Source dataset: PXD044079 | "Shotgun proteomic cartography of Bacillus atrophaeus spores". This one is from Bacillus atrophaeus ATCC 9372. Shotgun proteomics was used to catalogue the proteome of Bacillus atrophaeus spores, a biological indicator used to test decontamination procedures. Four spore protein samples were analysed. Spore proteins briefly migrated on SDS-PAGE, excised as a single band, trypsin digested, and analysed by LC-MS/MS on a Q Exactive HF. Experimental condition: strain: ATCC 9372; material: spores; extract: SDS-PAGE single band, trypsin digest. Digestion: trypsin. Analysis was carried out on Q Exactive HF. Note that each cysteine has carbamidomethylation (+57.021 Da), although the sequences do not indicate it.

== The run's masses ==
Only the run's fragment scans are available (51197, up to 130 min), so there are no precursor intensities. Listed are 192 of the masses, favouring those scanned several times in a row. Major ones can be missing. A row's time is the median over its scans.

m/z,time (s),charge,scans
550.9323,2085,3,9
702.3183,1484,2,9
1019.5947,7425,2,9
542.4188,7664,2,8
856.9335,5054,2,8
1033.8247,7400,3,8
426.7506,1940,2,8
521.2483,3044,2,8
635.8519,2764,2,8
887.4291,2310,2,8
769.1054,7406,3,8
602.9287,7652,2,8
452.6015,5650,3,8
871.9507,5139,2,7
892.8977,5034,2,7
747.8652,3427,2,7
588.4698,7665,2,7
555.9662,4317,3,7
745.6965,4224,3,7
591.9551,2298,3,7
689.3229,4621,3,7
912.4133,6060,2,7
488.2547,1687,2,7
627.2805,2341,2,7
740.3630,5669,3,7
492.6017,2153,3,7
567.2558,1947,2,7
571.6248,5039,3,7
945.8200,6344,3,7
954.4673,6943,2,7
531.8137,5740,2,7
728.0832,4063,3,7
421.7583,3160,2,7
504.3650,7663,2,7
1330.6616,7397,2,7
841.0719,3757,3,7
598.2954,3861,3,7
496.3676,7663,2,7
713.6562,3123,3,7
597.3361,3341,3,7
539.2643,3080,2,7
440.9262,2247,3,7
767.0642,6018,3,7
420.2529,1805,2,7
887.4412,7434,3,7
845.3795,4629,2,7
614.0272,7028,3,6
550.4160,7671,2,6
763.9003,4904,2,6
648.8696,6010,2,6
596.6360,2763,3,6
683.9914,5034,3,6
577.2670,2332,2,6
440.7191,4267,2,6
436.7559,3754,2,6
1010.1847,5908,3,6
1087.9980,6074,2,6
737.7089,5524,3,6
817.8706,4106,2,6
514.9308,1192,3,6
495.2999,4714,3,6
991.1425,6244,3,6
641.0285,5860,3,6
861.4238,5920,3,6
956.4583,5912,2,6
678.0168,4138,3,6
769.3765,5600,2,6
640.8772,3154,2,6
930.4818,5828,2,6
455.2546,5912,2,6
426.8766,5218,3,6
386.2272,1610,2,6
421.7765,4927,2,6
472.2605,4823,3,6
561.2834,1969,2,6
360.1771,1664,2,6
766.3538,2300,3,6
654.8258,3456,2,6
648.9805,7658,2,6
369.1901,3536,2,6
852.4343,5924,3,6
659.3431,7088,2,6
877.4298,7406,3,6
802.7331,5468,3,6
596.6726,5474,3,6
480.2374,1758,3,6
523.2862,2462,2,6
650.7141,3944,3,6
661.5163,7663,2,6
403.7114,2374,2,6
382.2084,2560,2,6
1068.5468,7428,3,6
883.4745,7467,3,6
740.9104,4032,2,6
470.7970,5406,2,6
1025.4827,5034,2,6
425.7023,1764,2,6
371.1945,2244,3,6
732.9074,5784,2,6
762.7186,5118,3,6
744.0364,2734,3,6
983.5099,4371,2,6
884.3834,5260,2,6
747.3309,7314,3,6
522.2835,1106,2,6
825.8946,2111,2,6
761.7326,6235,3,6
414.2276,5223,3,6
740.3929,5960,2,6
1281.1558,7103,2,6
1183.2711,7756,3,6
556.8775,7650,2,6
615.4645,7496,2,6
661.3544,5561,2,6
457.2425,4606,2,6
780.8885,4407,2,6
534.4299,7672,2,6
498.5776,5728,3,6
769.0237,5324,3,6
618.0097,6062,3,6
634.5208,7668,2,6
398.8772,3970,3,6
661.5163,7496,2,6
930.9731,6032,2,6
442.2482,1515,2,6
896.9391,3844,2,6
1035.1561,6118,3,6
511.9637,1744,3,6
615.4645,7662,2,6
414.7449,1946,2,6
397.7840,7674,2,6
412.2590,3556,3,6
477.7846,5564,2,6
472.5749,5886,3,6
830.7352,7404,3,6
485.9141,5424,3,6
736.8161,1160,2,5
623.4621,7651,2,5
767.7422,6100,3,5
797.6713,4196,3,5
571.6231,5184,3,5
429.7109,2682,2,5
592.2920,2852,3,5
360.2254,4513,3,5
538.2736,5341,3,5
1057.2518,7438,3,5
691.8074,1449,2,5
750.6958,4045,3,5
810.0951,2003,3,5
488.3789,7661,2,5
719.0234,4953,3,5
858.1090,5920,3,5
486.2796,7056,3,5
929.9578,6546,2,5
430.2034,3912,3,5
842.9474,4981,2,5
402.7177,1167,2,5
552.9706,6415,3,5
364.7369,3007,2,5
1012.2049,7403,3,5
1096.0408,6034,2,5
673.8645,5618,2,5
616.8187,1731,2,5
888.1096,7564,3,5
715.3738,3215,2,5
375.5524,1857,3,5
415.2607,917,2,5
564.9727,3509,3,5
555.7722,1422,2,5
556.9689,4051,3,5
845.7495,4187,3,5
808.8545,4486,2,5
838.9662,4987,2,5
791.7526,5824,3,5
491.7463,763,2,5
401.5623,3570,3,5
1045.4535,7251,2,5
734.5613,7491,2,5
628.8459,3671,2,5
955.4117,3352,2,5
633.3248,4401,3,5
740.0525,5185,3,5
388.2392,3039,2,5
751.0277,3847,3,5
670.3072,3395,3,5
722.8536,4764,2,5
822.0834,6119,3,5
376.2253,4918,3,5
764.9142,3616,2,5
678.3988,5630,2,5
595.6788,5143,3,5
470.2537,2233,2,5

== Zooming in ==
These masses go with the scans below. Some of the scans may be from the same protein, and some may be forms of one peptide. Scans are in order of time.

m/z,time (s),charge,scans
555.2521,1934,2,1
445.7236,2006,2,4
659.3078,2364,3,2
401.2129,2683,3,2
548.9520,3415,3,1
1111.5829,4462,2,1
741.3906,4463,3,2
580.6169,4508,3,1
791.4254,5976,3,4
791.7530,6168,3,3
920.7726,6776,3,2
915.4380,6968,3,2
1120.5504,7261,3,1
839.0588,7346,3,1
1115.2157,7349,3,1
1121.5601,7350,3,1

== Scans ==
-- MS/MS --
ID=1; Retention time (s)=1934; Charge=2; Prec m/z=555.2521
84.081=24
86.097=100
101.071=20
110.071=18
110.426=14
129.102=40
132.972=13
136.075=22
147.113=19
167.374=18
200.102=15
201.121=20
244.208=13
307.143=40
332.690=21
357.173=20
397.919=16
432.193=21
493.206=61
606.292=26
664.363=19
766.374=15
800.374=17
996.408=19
Interpretation: LDQM(+15.99)IGECK
Assignment confidence: 0.99
Could also be: -
From: 3-hydroxyisobutyryl-CoA hydrolase (BATR1942_02830, A0ABN3Z7M7)
Marked peaks: y1+ 147.113, y2+ 307.143, y4+ 493.206, y5+ 606.292, y8+ 996.408, b3+ 357.173, y1-H2O+ 129.102, y7-H2O++ 432.193, a2+ 201.121, imm. K-NH3 84.081, imm. L/I 86.097, imm. Q 101.071

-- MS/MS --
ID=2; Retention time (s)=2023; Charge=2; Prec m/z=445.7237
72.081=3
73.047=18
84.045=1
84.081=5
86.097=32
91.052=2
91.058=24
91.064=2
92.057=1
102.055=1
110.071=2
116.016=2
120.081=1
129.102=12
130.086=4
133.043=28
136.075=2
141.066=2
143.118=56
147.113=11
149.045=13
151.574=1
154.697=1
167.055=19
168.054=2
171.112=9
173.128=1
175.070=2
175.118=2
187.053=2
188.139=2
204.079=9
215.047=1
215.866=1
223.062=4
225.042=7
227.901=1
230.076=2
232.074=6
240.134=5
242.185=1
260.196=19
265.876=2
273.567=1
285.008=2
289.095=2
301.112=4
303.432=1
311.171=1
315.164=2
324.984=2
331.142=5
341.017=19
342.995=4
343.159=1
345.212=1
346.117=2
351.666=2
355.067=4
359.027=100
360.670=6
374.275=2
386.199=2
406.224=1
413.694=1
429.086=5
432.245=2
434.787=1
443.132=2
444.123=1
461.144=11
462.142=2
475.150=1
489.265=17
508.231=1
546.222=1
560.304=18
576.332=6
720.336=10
Interpretation: GLCAGGDIK
Assignment confidence: 0.99
Could also be: -
From: 3-hydroxyisobutyryl-CoA hydrolase (BATR1942_02830, A0ABN3Z7M7)
Marked peaks: y1+ 147.113, y2+ 260.196, y4+ 432.245, y5+ 489.265, y6+ 560.304, y7+ 720.336, y7++ 360.670, b2+ 171.112, b3+ 331.142, y1-H2O+ 129.102, y1-NH3+ 130.086, y2-H2O+ 242.185, y7-H2O++ 351.666, a2+ 143.118, GGD internal 230.076, CAG internal 289.095, AGGD internal 301.112, GGDI internal 343.159, CAGG internal 346.117, imm. K-NH3 84.081, imm. L/I 86.097, imm. C(cam) 133.043

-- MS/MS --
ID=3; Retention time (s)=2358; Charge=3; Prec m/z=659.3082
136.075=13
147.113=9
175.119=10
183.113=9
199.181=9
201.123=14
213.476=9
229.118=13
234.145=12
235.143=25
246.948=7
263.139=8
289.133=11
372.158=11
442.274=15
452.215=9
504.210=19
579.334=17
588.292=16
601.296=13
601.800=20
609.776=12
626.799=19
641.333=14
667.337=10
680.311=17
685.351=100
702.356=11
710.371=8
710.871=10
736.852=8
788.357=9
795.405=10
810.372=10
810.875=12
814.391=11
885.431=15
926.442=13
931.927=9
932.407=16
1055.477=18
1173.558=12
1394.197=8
Interpretation: LDQM(+15.99)IGECKAEPPQESK
Assignment confidence: 0.99
Could also be: -
From: 3-hydroxyisobutyryl-CoA hydrolase (BATR1942_02830, A0ABN3Z7M7)
Marked peaks: y1+ 147.113, y2+ 234.145, y5+ 588.292, y6+ 685.351, y7+ 814.391, y8+ 885.431, y10+ 1173.558, y12++ 680.311, y13++ 736.852, y14++ 810.372, y16++ 931.927, b2+ 229.118, b4+ 504.210, y6-H2O+ 667.337, a2+ 201.123, CK internal 289.133, EPPQ internal 452.215, y14++ isotope 810.875

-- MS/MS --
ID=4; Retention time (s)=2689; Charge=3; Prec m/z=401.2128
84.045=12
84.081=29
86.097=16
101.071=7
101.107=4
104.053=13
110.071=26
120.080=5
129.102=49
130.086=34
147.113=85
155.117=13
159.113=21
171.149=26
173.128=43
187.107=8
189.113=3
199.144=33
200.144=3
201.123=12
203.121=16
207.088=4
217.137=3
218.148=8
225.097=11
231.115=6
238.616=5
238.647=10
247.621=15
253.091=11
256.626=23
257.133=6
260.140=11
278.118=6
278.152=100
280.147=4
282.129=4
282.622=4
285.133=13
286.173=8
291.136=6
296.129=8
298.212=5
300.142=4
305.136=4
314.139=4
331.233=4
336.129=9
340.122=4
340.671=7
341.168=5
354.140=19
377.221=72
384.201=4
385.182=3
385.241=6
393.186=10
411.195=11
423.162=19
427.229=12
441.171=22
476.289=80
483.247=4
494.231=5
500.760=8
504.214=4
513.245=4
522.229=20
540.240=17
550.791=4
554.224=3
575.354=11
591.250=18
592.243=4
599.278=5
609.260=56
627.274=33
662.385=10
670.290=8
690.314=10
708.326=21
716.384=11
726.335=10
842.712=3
Interpretation: TDHSVSVVVMK
Assignment confidence: 0.99
Could also be: -
From: 3-hydroxyisobutyryl-CoA hydrolase (BATR1942_02830, A0ABN3Z7M7)
Marked peaks: y1+ 147.113, y2+ 278.152, y3+ 377.221, y3++ 189.113, y4+ 476.289, y4++ 238.647, y5+ 575.354, y6+ 662.385, y10++ 550.791, b3+ 354.140, b4+ 441.171, b5+ 540.240, b6+ 627.274, b6++ 314.139, b7+ 726.335, y1-H2O+ 129.102, y1-NH3+ 130.086, y2-H2O+ 260.140, b3-H2O+ 336.129, b4-H2O+ 423.162, b5-H2O+ 522.229, b6-H2O+ 609.260, b6-H2O++ 305.136, b7-H2O+ 708.326, a6+ 599.278, SV-CO internal 159.113, VV-CO internal 171.149, SV internal 187.107, VV internal 199.144, VM-CO internal 203.121, HS-H2O internal 207.088, HS internal 225.097, VM internal 231.115, DH internal 253.091, VSV internal 286.173, VVV internal 298.212, DHS internal 340.122, VSVV internal 385.241, HSVS internal 411.195, imm. K-NH3 84.081, imm. K 101.107, imm. M 104.053, imm. H 110.071

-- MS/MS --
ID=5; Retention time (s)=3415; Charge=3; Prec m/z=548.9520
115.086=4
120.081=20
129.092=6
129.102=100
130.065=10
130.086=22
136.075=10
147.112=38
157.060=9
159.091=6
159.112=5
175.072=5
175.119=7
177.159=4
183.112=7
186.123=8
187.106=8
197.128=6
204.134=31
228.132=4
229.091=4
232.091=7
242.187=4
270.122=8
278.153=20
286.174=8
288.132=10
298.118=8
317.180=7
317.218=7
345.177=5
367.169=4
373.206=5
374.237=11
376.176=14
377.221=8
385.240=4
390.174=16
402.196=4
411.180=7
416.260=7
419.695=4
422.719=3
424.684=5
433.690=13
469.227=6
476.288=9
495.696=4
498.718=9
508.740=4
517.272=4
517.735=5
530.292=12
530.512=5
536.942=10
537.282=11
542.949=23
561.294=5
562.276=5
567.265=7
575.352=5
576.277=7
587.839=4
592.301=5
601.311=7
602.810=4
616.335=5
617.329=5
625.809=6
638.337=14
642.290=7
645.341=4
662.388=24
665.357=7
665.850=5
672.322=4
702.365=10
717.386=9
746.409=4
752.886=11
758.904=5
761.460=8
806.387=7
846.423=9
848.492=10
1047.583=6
Compared with scan 4, this peptide measures about 443.22 Da heavier. The peaks in common include that scan's y1+, y2+, y3+, y4+, y5+ and y6+.
Interpretation: EWKTDHSVSVVVMK
Assignment confidence: 0.99
Could also be: -
From: 3-hydroxyisobutyryl-CoA hydrolase (BATR1942_02830, A0ABN3Z7M7)
Marked peaks: y1+ 147.112, y2+ 278.153, y3+ 377.221, y4+ 476.288, y5+ 575.352, y6+ 662.388, y7+ 761.460, y8+ 848.492, y11++ 601.311, y12++ 665.357, y1-H2O+ 129.102, y1-NH3+ 130.086, y11-H2O++ 592.301, b2-H2O+ 298.118, b5-H2O+ 642.290, b6-H2O++ 390.174, b7-H2O++ 433.690, b10-H2O++ 576.277, b11-H2O++ 625.809, a2+ 288.132, precursor-H2O+++ 542.949, VSV internal 286.174, KTD internal 345.177, SVSV internal 373.206, VSVV internal 385.240, imm. W 159.091
Likely interfering peptide: KLGAPGFKETAEALGR (3+), giving y1+ 175.119, b2+ 242.187, y4+ 416.260, y6+ 616.335, y7+ 717.386, y8+ 846.423

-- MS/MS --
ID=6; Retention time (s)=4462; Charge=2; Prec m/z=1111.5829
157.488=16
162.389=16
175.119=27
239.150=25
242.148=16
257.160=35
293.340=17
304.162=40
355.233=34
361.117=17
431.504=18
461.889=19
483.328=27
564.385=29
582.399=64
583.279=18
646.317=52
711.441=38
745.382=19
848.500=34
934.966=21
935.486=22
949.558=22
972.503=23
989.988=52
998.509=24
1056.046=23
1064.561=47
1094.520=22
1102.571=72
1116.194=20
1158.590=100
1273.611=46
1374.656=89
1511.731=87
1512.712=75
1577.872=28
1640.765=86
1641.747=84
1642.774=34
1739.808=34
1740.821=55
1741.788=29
Interpretation: LIQKVEHTDWNLVNVEER
Assignment confidence: 0.99
Could also be: -
From: 3-hydroxyisobutyryl-CoA hydrolase (BATR1942_02830, A0ABN3Z7M7)
Marked peaks: y1+ 175.119, y2+ 304.162, y5+ 646.317, y6+ 745.382, y8+ 972.503, y9+ 1158.590, y10+ 1273.611, y11+ 1374.656, y12+ 1511.731, y13+ 1640.765, y14+ 1739.808, y16++ 998.509, b3+ 355.233, b4+ 483.328, b5+ 582.399, b6+ 711.441, b7+ 848.500, b8+ 949.558, b9+ 1064.561, y16-NH3++ 989.988, b5-H2O+ 564.385, precursor-H2O++ 1102.571, IQ internal 242.148, QK internal 257.160, y14+ isotope 1740.821

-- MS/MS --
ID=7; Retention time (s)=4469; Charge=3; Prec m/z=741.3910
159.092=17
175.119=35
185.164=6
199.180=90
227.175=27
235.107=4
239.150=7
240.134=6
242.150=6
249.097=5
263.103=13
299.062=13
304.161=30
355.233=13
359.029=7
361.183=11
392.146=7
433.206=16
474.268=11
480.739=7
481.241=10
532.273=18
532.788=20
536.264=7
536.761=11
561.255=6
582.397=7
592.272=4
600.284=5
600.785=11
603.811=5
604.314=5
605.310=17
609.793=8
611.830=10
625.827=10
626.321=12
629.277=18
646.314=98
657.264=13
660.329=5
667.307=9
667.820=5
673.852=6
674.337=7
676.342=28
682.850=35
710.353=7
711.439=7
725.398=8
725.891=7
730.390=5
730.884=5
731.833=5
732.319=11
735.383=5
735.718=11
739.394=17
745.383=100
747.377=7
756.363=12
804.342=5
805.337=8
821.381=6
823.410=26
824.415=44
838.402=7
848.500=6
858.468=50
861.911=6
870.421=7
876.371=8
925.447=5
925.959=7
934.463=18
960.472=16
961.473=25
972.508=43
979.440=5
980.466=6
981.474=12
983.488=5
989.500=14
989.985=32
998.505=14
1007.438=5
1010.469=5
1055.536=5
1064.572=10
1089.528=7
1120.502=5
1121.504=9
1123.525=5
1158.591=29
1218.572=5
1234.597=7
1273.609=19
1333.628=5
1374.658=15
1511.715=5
The same neutral mass as scan 6, at another charge and at about the same time. Recurring here: scan 6's y5+, y6+, y8+, y9+, y10+, y11+, y12+ and y16++.
Interpretation: LIQKVEHTDWNLVNVEER
Assignment confidence: 0.99
Could also be: -
From: 3-hydroxyisobutyryl-CoA hydrolase (BATR1942_02830, A0ABN3Z7M7)
Marked peaks: y1+ 175.119, y2+ 304.161, y3+ 433.206, y4+ 532.273, y5+ 646.314, y6+ 745.383, y7+ 858.468, y8+ 972.508, y9+ 1158.591, y10+ 1273.609, y11+ 1374.658, y12+ 1511.715, y12++ 756.363, y14++ 870.421, y15++ 934.463, y16++ 998.505, b2+ 227.175, b3+ 355.233, b5+ 582.397, b6+ 711.439, b7+ 848.500, b9+ 1064.572, b9++ 532.788, b10++ 625.827, b11++ 682.850, b12++ 739.394, y14-NH3++ 861.911, y15-NH3++ 925.959, y16-H2O++ 989.500, y16-NH3++ 989.985, b11-H2O++ 673.852, b11-NH3++ 674.337, b12-H2O++ 730.390, b12-NH3++ 730.884, a2+ 199.180, precursor-H2O+++ 735.383, precursor-NH3+++ 735.718, IQ internal 242.150, imm. W 159.092

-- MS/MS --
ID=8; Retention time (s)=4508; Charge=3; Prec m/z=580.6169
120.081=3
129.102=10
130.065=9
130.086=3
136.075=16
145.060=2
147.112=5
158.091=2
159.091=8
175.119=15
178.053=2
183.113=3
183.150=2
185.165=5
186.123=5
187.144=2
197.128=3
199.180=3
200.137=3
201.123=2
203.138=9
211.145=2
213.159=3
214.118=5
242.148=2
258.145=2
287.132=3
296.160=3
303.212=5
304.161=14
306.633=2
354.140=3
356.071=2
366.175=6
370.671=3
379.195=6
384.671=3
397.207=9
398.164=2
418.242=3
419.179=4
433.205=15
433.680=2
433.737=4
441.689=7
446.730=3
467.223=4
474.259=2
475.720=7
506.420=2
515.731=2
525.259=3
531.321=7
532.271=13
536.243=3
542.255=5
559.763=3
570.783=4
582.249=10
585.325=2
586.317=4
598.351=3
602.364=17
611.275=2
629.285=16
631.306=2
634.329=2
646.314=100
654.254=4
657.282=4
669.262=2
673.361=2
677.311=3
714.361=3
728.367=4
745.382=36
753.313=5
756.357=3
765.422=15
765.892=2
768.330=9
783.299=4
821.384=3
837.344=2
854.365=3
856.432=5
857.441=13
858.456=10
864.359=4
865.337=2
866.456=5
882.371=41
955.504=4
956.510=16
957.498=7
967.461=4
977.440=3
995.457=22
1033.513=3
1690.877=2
Relative to scan 7, the neutral mass is about 482.32 Da lighter. Recurring here: scan 7's y1+, y2+, y3+, y4+, y5+, y6+ and y12++. Shifted by that mass, divided by the ion's charge: scan 7's b7+ to 366.175 (b3+ here), b9+ to 582.249 (b5+ here), b10++ to 384.671 (b6++ here), b11++ to 441.689 (b7++ here).
Interpretation: VEHTDWNLVNVEER
Assignment confidence: 0.99
Could also be: -
From: 3-hydroxyisobutyryl-CoA hydrolase (BATR1942_02830, A0ABN3Z7M7)
Marked peaks: y1+ 175.119, y2+ 304.161, y3+ 433.205, y4+ 532.271, y5+ 646.314, y6+ 745.382, y12++ 756.357, b3+ 366.175, b4+ 467.223, b5+ 582.249, b6+ 768.330, b6++ 384.671, b7+ 882.371, b7++ 441.689, b8+ 995.457, y1-NH3+ 158.091, y2-NH3+ 287.132, y5-NH3+ 629.285, b7-H2O+ 864.359, b7-NH3+ 865.337, b8-H2O+ 977.440, a2+ 201.123, a8+ 967.461, LV-CO internal 185.165, VN-CO internal 186.123, LV internal 213.159, VN internal 214.118, HTD internal 354.140, imm. W 159.091

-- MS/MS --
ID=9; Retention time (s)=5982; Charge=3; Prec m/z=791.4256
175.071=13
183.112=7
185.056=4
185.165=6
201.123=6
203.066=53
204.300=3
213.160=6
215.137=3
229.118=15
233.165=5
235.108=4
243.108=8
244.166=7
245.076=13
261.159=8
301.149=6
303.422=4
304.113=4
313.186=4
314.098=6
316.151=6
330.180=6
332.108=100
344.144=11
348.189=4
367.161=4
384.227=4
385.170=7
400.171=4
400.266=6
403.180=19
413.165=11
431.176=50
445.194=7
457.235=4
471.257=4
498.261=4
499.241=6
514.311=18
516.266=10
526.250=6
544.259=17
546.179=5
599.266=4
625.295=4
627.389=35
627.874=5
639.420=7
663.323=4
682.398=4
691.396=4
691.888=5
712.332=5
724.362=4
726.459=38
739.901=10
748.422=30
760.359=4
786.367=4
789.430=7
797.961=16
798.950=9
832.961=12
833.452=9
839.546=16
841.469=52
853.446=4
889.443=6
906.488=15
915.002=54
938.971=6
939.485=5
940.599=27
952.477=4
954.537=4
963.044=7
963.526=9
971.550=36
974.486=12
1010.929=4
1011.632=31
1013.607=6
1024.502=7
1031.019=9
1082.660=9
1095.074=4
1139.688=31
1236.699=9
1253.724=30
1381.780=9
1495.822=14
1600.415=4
Interpretation: SDEVLFSVNQNGAATIVLNRPK
Assignment confidence: 0.99
Could also be: -
From: 3-hydroxyisobutyryl-CoA hydrolase (BATR1942_02830, A0ABN3Z7M7)
Marked peaks: y2+ 244.166, y3+ 400.266, y4+ 514.311, y5+ 627.389, y6+ 726.459, y7+ 839.546, y8+ 940.599, y9+ 1011.632, y10+ 1082.660, y11+ 1139.688, y12+ 1253.724, y13+ 1381.780, y13++ 691.396, y14+ 1495.822, y14++ 748.422, y15++ 797.961, y16++ 841.469, y17++ 915.002, y18++ 971.550, b2+ 203.066, b3+ 332.108, b4+ 431.176, b5+ 544.259, y12-NH3+ 1236.699, y13-H2O++ 682.398, y14-NH3++ 739.901, y15-NH3++ 789.430, y16-NH3++ 832.961, y17-NH3++ 906.488, y18-NH3++ 963.044, b2-H2O+ 185.056, b3-H2O+ 314.098, b4-H2O+ 413.165, b5-H2O+ 526.250, b7-H2O+ 760.359, a2+ 175.071, a3+ 304.113, a4+ 403.180, a5+ 516.266, VL-CO internal 185.165, EV-CO internal 201.123, VL internal 213.160, TI internal 215.137, EV internal 229.118, LF-CO internal 233.165, FS internal 235.108, NQ internal 243.108, DE internal 245.076, LF internal 261.159, SVN internal 301.149, LFS-H2O internal 330.180, DEV internal 344.144, LFS internal 348.189

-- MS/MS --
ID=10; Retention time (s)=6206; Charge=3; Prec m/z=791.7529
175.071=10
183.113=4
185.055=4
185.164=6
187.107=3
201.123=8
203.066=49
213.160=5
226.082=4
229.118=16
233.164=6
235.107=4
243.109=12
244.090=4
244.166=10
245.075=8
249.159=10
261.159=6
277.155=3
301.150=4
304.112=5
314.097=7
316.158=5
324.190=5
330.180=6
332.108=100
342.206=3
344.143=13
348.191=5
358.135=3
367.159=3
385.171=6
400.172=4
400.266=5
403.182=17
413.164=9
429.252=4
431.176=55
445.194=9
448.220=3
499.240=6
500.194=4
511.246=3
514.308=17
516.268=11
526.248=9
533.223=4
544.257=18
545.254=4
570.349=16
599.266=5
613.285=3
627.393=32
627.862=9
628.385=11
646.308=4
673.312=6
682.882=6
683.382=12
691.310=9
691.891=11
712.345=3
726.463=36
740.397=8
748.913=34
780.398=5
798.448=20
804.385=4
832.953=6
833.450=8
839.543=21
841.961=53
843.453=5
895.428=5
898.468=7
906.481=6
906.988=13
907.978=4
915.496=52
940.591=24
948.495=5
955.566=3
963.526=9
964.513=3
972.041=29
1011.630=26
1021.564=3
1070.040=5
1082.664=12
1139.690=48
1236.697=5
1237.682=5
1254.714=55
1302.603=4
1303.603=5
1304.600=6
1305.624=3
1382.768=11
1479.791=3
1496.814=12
Against scan 9, the neutral mass is about 0.98 Da heavier. Shared peaks include scan 9's y4+, y5+, y6+, y7+, y8+, y9+, y10+ and y11+. Shifted by that mass, divided by the ion's charge: that scan's y12+ to 1254.714, y13+ to 1382.768, y13++ to 691.891, y14+ to 1496.814, y14++ to 748.913.
Interpretation: SDEVLFSVNQN(+0.98)GAATIVLNRPK
Assignment confidence: 0.99
Could also be: -
From: 3-hydroxyisobutyryl-CoA hydrolase (BATR1942_02830, A0ABN3Z7M7)
Marked peaks: y2+ 244.166, y3+ 400.266, y4+ 514.308, y5+ 627.393, y6+ 726.463, y7+ 839.543, y8+ 940.591, y9+ 1011.630, y10+ 1082.664, y11+ 1139.690, y11++ 570.349, y12+ 1254.714, y12++ 627.862, y13+ 1382.768, y13++ 691.891, y14+ 1496.814, y14++ 748.913, y15++ 798.448, y16++ 841.961, y17++ 915.496, y18++ 972.041, y19++ 1021.564, b2+ 203.066, b3+ 332.108, b4+ 431.176, b5+ 544.257, y12-H2O+ 1236.697, y12-NH3+ 1237.682, y13-H2O++ 682.882, y13-NH3++ 683.382, y14-NH3+ 1479.791, y14-NH3++ 740.397, y16-H2O++ 832.953, y16-NH3++ 833.450, y17-H2O++ 906.481, y17-NH3++ 906.988, y18-NH3++ 963.526, b2-H2O+ 185.055, b3-H2O+ 314.097, b4-H2O+ 413.164, b5-H2O+ 526.248, b6-H2O+ 673.312, a2+ 175.071, a3+ 304.112, a4+ 403.182, a5+ 516.268, VL-CO internal 185.164, SV internal 187.107, EV-CO internal 201.123, VL internal 213.160, EV internal 229.118, LF-CO internal 233.164, FS internal 235.107, NQ internal 243.109, QN(+0.98) internal 244.090, DE internal 245.075, LF internal 261.159, SVN internal 301.150, LFS-H2O internal 330.180, DEV internal 344.143, LFS internal 348.191, NQN(+0.98) internal 358.135, FSVN internal 448.220

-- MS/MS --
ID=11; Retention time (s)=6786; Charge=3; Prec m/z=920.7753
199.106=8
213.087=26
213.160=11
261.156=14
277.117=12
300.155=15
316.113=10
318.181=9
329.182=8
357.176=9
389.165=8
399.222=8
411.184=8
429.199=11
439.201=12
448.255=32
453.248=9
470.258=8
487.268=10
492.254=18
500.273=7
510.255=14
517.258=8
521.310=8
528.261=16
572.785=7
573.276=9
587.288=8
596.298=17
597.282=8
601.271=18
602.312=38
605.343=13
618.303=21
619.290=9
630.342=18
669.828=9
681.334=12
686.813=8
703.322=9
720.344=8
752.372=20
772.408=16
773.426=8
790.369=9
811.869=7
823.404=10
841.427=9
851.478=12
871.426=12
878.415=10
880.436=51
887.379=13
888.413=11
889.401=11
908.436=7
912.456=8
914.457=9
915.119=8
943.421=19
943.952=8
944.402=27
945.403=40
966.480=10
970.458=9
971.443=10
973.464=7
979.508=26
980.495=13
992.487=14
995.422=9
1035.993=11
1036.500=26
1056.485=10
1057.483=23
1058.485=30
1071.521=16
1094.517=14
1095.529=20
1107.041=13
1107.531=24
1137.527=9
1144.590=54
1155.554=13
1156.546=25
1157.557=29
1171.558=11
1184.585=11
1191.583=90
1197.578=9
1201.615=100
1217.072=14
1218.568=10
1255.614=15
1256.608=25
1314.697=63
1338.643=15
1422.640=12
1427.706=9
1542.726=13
Interpretation: TKWAMPEM(+15.99)NIGFFPDVGAACFLNK
Assignment confidence: 0.98
Could also be: -
From: 3-hydroxyisobutyryl-CoA hydrolase (BATR1942_02830, A0ABN3Z7M7)
Marked peaks: y2+ 261.156, y4+ 521.310, y5+ 681.334, y6+ 752.372, y7+ 823.404, y8+ 880.436, y9+ 979.508, y10+ 1094.517, y11+ 1191.583, y11++ 596.298, y12+ 1338.643, y12++ 669.828, y14+ 1542.726, y20++ 1137.527, b4+ 487.268, b5+ 618.303, b10+ 1218.568, b12+ 1422.640, y11-H2O++ 587.288, b5-NH3+ 601.271, b12-NH3++ 703.322, IGF internal 318.181, WAM internal 389.165, KWAM internal 517.258

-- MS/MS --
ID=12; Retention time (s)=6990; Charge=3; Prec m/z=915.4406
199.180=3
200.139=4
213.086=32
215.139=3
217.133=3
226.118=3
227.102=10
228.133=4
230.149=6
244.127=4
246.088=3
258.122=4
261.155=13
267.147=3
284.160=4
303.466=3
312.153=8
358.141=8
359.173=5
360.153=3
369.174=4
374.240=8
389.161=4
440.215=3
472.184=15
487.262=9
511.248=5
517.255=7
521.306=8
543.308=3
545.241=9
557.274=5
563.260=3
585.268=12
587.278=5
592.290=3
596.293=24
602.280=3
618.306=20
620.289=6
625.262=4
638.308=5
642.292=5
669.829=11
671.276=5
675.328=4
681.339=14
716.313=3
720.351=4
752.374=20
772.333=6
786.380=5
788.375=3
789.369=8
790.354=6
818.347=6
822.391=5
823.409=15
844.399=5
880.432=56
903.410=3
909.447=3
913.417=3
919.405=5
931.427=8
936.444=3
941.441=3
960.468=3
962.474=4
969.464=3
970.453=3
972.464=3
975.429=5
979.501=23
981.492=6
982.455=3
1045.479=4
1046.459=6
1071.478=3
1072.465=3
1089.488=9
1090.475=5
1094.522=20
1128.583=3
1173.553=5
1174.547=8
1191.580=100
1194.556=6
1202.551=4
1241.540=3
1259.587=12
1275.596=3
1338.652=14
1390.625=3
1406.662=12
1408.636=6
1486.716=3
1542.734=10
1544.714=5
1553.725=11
Against scan 11, the neutral mass is about 16.00 Da lighter. Shared peaks include scan 11's y8+, y9+, y10+, y11+, y11++, y12+, y12++ and y14+. Moved by the same mass: that scan's b12+ to 1406.662.
Interpretation: TKWAMPEMNIGFFPDVGAACFLNK
Assignment confidence: 0.99
Could also be: -
From: 3-hydroxyisobutyryl-CoA hydrolase (BATR1942_02830, A0ABN3Z7M7)
Marked peaks: y2+ 261.155, y3+ 374.240, y4+ 521.306, y5+ 681.339, y6+ 752.374, y7+ 823.409, y8+ 880.432, y9+ 979.501, y10+ 1094.522, y11+ 1191.580, y11++ 596.293, y12+ 1338.652, y12++ 669.829, y14+ 1542.734, b2+ 230.149, b4+ 487.262, b5+ 618.306, b7+ 844.399, b8+ 975.429, b9+ 1089.488, b9++ 545.241, b11+ 1259.587, b12+ 1406.662, b13+ 1553.725, y2-NH3+ 244.127, y9-NH3+ 962.474, y11-NH3+ 1174.547, b9-H2O+ 1071.478, b9-NH3+ 1072.465, NI-CO internal 200.139, PD internal 213.086, PE internal 227.102, NI internal 228.133, MN internal 246.088, WA internal 258.122, PDV internal 312.153, MPE internal 358.141, MNI internal 359.173, FPD internal 360.153, PDVG internal 369.174, WAM internal 389.161, PDVGA internal 440.215, PEMN internal 472.184, PDVGAA internal 511.248, KWAM internal 517.255, PEMNI internal 585.268, PEMNIG internal 642.292

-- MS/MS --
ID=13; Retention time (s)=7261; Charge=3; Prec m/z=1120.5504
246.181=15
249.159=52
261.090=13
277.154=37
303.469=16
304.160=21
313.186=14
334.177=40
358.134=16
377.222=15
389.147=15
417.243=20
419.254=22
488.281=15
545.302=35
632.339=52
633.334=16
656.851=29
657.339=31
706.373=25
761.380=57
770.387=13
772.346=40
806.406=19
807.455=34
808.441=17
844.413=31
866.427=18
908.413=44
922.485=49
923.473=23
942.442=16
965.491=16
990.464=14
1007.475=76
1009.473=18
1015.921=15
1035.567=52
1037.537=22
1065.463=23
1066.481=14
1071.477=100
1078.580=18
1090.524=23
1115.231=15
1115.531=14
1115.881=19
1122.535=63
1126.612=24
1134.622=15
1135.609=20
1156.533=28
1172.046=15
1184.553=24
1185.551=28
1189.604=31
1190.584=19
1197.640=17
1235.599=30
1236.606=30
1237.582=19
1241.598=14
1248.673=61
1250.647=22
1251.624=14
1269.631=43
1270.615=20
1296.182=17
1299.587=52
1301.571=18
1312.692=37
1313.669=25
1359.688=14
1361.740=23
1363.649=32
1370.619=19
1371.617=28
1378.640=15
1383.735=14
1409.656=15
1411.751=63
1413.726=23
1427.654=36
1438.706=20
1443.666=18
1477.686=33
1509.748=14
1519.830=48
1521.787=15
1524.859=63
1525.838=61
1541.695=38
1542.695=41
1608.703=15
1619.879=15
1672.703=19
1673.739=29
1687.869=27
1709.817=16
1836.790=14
Interpretation: YLGLTASVIHAADVLYMNGADIYM(+15.99)ESGALER
Assignment confidence: 0.99
Could also be: -
From: 3-hydroxyisobutyryl-CoA hydrolase (BATR1942_02830, A0ABN3Z7M7)
Marked peaks: y2+ 304.160, y3+ 417.243, y4+ 488.281, y5+ 545.302, y6+ 632.339, y7+ 761.380, y8+ 908.413, y9+ 1071.477, y10+ 1184.553, y11+ 1299.587, y12+ 1370.619, y13+ 1427.654, y14+ 1541.695, y15+ 1672.703, b2+ 277.154, b3+ 334.177, b7+ 706.373, b11+ 1126.612, b12+ 1197.640, b13+ 1312.692, b13++ 656.851, b14+ 1411.751, b15+ 1524.859, y8-CH4SO+ 844.413, y9-CH4SO+ 1007.475, y13-CH4SO+ 1363.649, y13-H2O+ 1409.656, y14-CH4SO+ 1477.686, a2+ 249.159, NGAD internal 358.134, y10+ isotope 1185.551, y12+ isotope 1371.617, y14+ isotope 1542.695

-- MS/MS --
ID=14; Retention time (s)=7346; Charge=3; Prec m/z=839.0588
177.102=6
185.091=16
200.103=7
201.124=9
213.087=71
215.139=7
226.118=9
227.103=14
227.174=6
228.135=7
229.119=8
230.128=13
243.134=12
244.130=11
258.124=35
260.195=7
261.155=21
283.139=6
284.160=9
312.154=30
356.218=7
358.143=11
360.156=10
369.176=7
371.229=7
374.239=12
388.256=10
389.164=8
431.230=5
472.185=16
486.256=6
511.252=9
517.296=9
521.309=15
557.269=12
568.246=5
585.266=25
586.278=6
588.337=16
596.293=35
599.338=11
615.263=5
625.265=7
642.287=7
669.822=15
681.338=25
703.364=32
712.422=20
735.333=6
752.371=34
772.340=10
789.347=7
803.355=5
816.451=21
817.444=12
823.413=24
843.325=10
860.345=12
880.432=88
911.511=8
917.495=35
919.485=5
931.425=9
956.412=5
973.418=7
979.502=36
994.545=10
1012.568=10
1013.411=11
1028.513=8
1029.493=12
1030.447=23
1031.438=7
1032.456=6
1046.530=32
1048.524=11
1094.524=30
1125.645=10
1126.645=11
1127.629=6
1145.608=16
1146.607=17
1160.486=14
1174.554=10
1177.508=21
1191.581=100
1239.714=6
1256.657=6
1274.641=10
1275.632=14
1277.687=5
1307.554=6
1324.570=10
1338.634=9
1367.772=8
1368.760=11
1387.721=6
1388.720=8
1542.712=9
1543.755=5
Relative to scan 12, this peptide measures about 229.15 Da lighter. The peaks in common include that scan's y7+, y8+, y9+, y10+, y11+, y11++, y12+ and y12++. Moved by the same mass: scan 12's b4+ to 258.124 (b2+ here), b5+ to 389.164 (b3+ here), b7+ to 615.263 (b5+ here), b9+ to 860.345 (b7+ here), b11+ to 1030.447 (b9+ here).
Interpretation: WAMPEMNIGFFPDVGAACFLNK
Assignment confidence: 0.99
Could also be: -
From: 3-hydroxyisobutyryl-CoA hydrolase (BATR1942_02830, A0ABN3Z7M7)
Marked peaks: y2+ 261.155, y3+ 374.239, y4+ 521.309, y5+ 681.338, y6+ 752.371, y7+ 823.413, y8+ 880.432, y9+ 979.502, y10+ 1094.524, y11+ 1191.581, y11++ 596.293, y12+ 1338.634, y12++ 669.822, b2+ 258.124, b3+ 389.164, b5+ 615.263, b7+ 860.345, b8+ 973.418, b9+ 1030.447, b10+ 1177.508, b11+ 1324.570, y2-NH3+ 244.130, y11-NH3+ 1174.554, b7-NH3+ 843.325, b8-NH3+ 956.412, b9-NH3+ 1013.411, b10-NH3+ 1160.486, b11-NH3+ 1307.554, a2+ 230.128, PD-CO internal 185.091, GAA internal 200.103, PD internal 213.087, PE internal 227.103, NI internal 228.135, PDV internal 312.154, MPE internal 358.143, FPD internal 360.156, PDVG internal 369.176, PEMN internal 472.185, PDVGAA internal 511.252, PEMNI internal 585.266, PEMNIG internal 642.287
Likely interfering peptide: DKLELIAQTLLEVETLDAEQIK (3+), giving y2+ 260.195, y3+ 388.256, b4+ 486.256, y4+ 517.296, y5+ 588.337, b5+ 599.338, y6+ 703.364, b6+ 712.422, b8+ 911.511, y8+ 917.495, b9+ 1012.568, y9+ 1046.530, b10+ 1125.645, y10+ 1145.608, y11+ 1274.641, b12+ 1367.772, y12+ 1387.721

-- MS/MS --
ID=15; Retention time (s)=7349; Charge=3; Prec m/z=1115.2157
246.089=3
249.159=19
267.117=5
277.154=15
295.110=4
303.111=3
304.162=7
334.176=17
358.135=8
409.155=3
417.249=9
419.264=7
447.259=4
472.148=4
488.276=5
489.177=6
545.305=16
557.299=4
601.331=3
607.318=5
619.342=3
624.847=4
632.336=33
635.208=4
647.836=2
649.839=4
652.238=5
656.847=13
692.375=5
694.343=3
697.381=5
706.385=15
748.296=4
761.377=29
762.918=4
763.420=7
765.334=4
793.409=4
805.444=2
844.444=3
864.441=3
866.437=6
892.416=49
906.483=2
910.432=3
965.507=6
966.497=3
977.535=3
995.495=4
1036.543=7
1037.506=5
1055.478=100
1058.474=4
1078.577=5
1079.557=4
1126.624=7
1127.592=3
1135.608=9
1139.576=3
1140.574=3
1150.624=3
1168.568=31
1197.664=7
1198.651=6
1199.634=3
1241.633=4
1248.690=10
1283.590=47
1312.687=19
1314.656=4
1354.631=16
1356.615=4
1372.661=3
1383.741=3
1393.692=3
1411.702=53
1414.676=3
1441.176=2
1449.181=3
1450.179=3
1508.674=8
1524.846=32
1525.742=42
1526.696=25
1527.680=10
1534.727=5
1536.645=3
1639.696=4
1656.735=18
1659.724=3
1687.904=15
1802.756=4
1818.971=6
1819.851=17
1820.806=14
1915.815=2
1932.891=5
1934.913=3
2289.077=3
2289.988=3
Against scan 13, the neutral mass is about 16.00 Da lighter. Recurring here: that scan's b13++, b15+, y2+, y3+, y4+, y5+, y6+ and y7+. Moved by the same mass: that scan's y8+ to 892.416, y9+ to 1055.478, y10+ to 1168.568, y11+ to 1283.590, y12+ to 1354.631.
Interpretation: YLGLTASVIHAADVLYMNGADIYMESGALER
Assignment confidence: 0.99
Could also be: -
From: 3-hydroxyisobutyryl-CoA hydrolase (BATR1942_02830, A0ABN3Z7M7)
Marked peaks: y2+ 304.162, y3+ 417.249, y4+ 488.276, y5+ 545.305, y6+ 632.336, y7+ 761.377, y8+ 892.416, y9+ 1055.478, y10+ 1168.568, y11+ 1283.590, y12+ 1354.631, y15+ 1656.735, y17+ 1932.891, y21+ 2289.077, y27++ 1449.181, b2+ 277.154, b3+ 334.176, b4+ 447.259, b6+ 619.342, b7+ 706.385, b8+ 805.444, b11+ 1126.624, b12+ 1197.664, b13+ 1312.687, b13++ 656.847, b15+ 1524.846, b15++ 762.918, b16+ 1687.904, b16++ 844.444, b19++ 995.495, y14-NH3+ 1508.674, y15-NH3+ 1639.696, y16-NH3+ 1802.756, y29-NH3++ 1525.742, b6-H2O+ 601.331, b13-H2O++ 647.836, b14-H2O++ 697.381, a2+ 249.159, a4+ 419.264, MN internal 246.089, YM-CO internal 267.117, YM internal 295.110, MNG internal 303.111, NGAD internal 358.135, YMN internal 409.155, b15++ isotope 763.420

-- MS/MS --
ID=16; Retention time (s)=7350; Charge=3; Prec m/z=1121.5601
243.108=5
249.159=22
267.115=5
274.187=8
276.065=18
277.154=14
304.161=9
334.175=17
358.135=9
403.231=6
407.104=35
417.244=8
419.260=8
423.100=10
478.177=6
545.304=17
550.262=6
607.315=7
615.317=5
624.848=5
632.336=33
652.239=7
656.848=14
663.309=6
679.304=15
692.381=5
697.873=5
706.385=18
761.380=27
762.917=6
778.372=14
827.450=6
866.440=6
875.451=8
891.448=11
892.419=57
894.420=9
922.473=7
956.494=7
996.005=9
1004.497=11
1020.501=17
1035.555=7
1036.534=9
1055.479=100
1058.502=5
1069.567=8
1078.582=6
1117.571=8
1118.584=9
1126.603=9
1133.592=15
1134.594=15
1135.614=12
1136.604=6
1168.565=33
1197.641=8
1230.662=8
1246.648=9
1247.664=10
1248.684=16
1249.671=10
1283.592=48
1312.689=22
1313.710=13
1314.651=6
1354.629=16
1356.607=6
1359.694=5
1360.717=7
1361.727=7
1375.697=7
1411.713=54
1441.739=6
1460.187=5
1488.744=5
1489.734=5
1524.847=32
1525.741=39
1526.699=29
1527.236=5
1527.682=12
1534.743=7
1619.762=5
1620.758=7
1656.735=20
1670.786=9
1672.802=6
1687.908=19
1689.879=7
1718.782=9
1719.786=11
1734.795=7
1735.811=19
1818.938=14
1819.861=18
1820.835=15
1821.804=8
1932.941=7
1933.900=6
Interpretation: YLGLTASVIHAADVLYM(+15.99)N(+0.98)GADIYMESGALER isolated at M+2
Assignment confidence: 0.50
Could also be: YLGLTASVIHAADVLYM(+15.99)NGADIYMESGALER isolated at M+3 (prob. 0.40)
From: 3-hydroxyisobutyryl-CoA hydrolase (BATR1942_02830, A0ABN3Z7M7)
Marked peaks (first sequence): y2+ 304.161, y3+ 417.244, y5+ 545.304, y6+ 632.336, y7+ 761.380, y8+ 892.419, y9+ 1055.479, y10+ 1168.565, y11+ 1283.592, y12+ 1354.629, b2+ 277.154, b3+ 334.175, b13+ 1312.689, b13++ 656.848, b15+ 1524.847, b15++ 762.917, b16+ 1687.908, b18-NH3+ 1932.941, a2+ 249.159

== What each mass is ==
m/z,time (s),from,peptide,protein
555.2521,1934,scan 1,LDQM(+15.99)IGECK,3-hydroxyisobutyryl-CoA hydrolase (A0ABN3Z7M7)
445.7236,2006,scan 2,GLCAGGDIK,3-hydroxyisobutyryl-CoA hydrolase (A0ABN3Z7M7)
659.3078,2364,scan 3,LDQM(+15.99)IGECKAEPPQESK,3-hydroxyisobutyryl-CoA hydrolase (A0ABN3Z7M7)
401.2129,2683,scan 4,TDHSVSVVVMK,3-hydroxyisobutyryl-CoA hydrolase (A0ABN3Z7M7)
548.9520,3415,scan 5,EWKTDHSVSVVVMK,3-hydroxyisobutyryl-CoA hydrolase (A0ABN3Z7M7)
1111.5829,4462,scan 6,LIQKVEHTDWNLVNVEER,3-hydroxyisobutyryl-CoA hydrolase (A0ABN3Z7M7)
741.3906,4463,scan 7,LIQKVEHTDWNLVNVEER,3-hydroxyisobutyryl-CoA hydrolase (A0ABN3Z7M7)
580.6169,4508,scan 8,VEHTDWNLVNVEER,3-hydroxyisobutyryl-CoA hydrolase (A0ABN3Z7M7)
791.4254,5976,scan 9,SDEVLFSVNQNGAATIVLNRPK,3-hydroxyisobutyryl-CoA hydrolase (A0ABN3Z7M7)
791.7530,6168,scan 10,SDEVLFSVNQN(+0.98)GAATIVLNRPK,3-hydroxyisobutyryl-CoA hydrolase (A0ABN3Z7M7)
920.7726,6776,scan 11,TKWAMPEM(+15.99)NIGFFPDVGAACFLNK,3-hydroxyisobutyryl-CoA hydrolase (A0ABN3Z7M7)
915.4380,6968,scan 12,TKWAMPEMNIGFFPDVGAACFLNK,3-hydroxyisobutyryl-CoA hydrolase (A0ABN3Z7M7)
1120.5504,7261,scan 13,YLGLTASVIHAADVLYMNGADIYM(+15.99)ESGALER,3-hydroxyisobutyryl-CoA hydrolase (A0ABN3Z7M7)
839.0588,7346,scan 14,WAMPEMNIGFFPDVGAACFLNK,3-hydroxyisobutyryl-CoA hydrolase (A0ABN3Z7M7)
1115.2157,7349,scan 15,YLGLTASVIHAADVLYMNGADIYMESGALER,3-hydroxyisobutyryl-CoA hydrolase (A0ABN3Z7M7)
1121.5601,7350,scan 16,YLGLTASVIHAADVLYM(+15.99)N(+0.98)GADIYMESGALER isolated at M+2 (uncertain),3-hydroxyisobutyryl-CoA hydrolase (A0ABN3Z7M7)

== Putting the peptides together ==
- Scans 1, 2, 3, 4, 5, 6, 7, 8, 9, 10, 11, 12, 13, 14, 15 and 16: 11 peptides of 3-hydroxyisobutyryl-CoA hydrolase (BATR1942_02830, A0ABN3Z7M7). These scans cover residues 2-23, 42-55, 61-69, 133-156 and 164-229 of its 353 residues.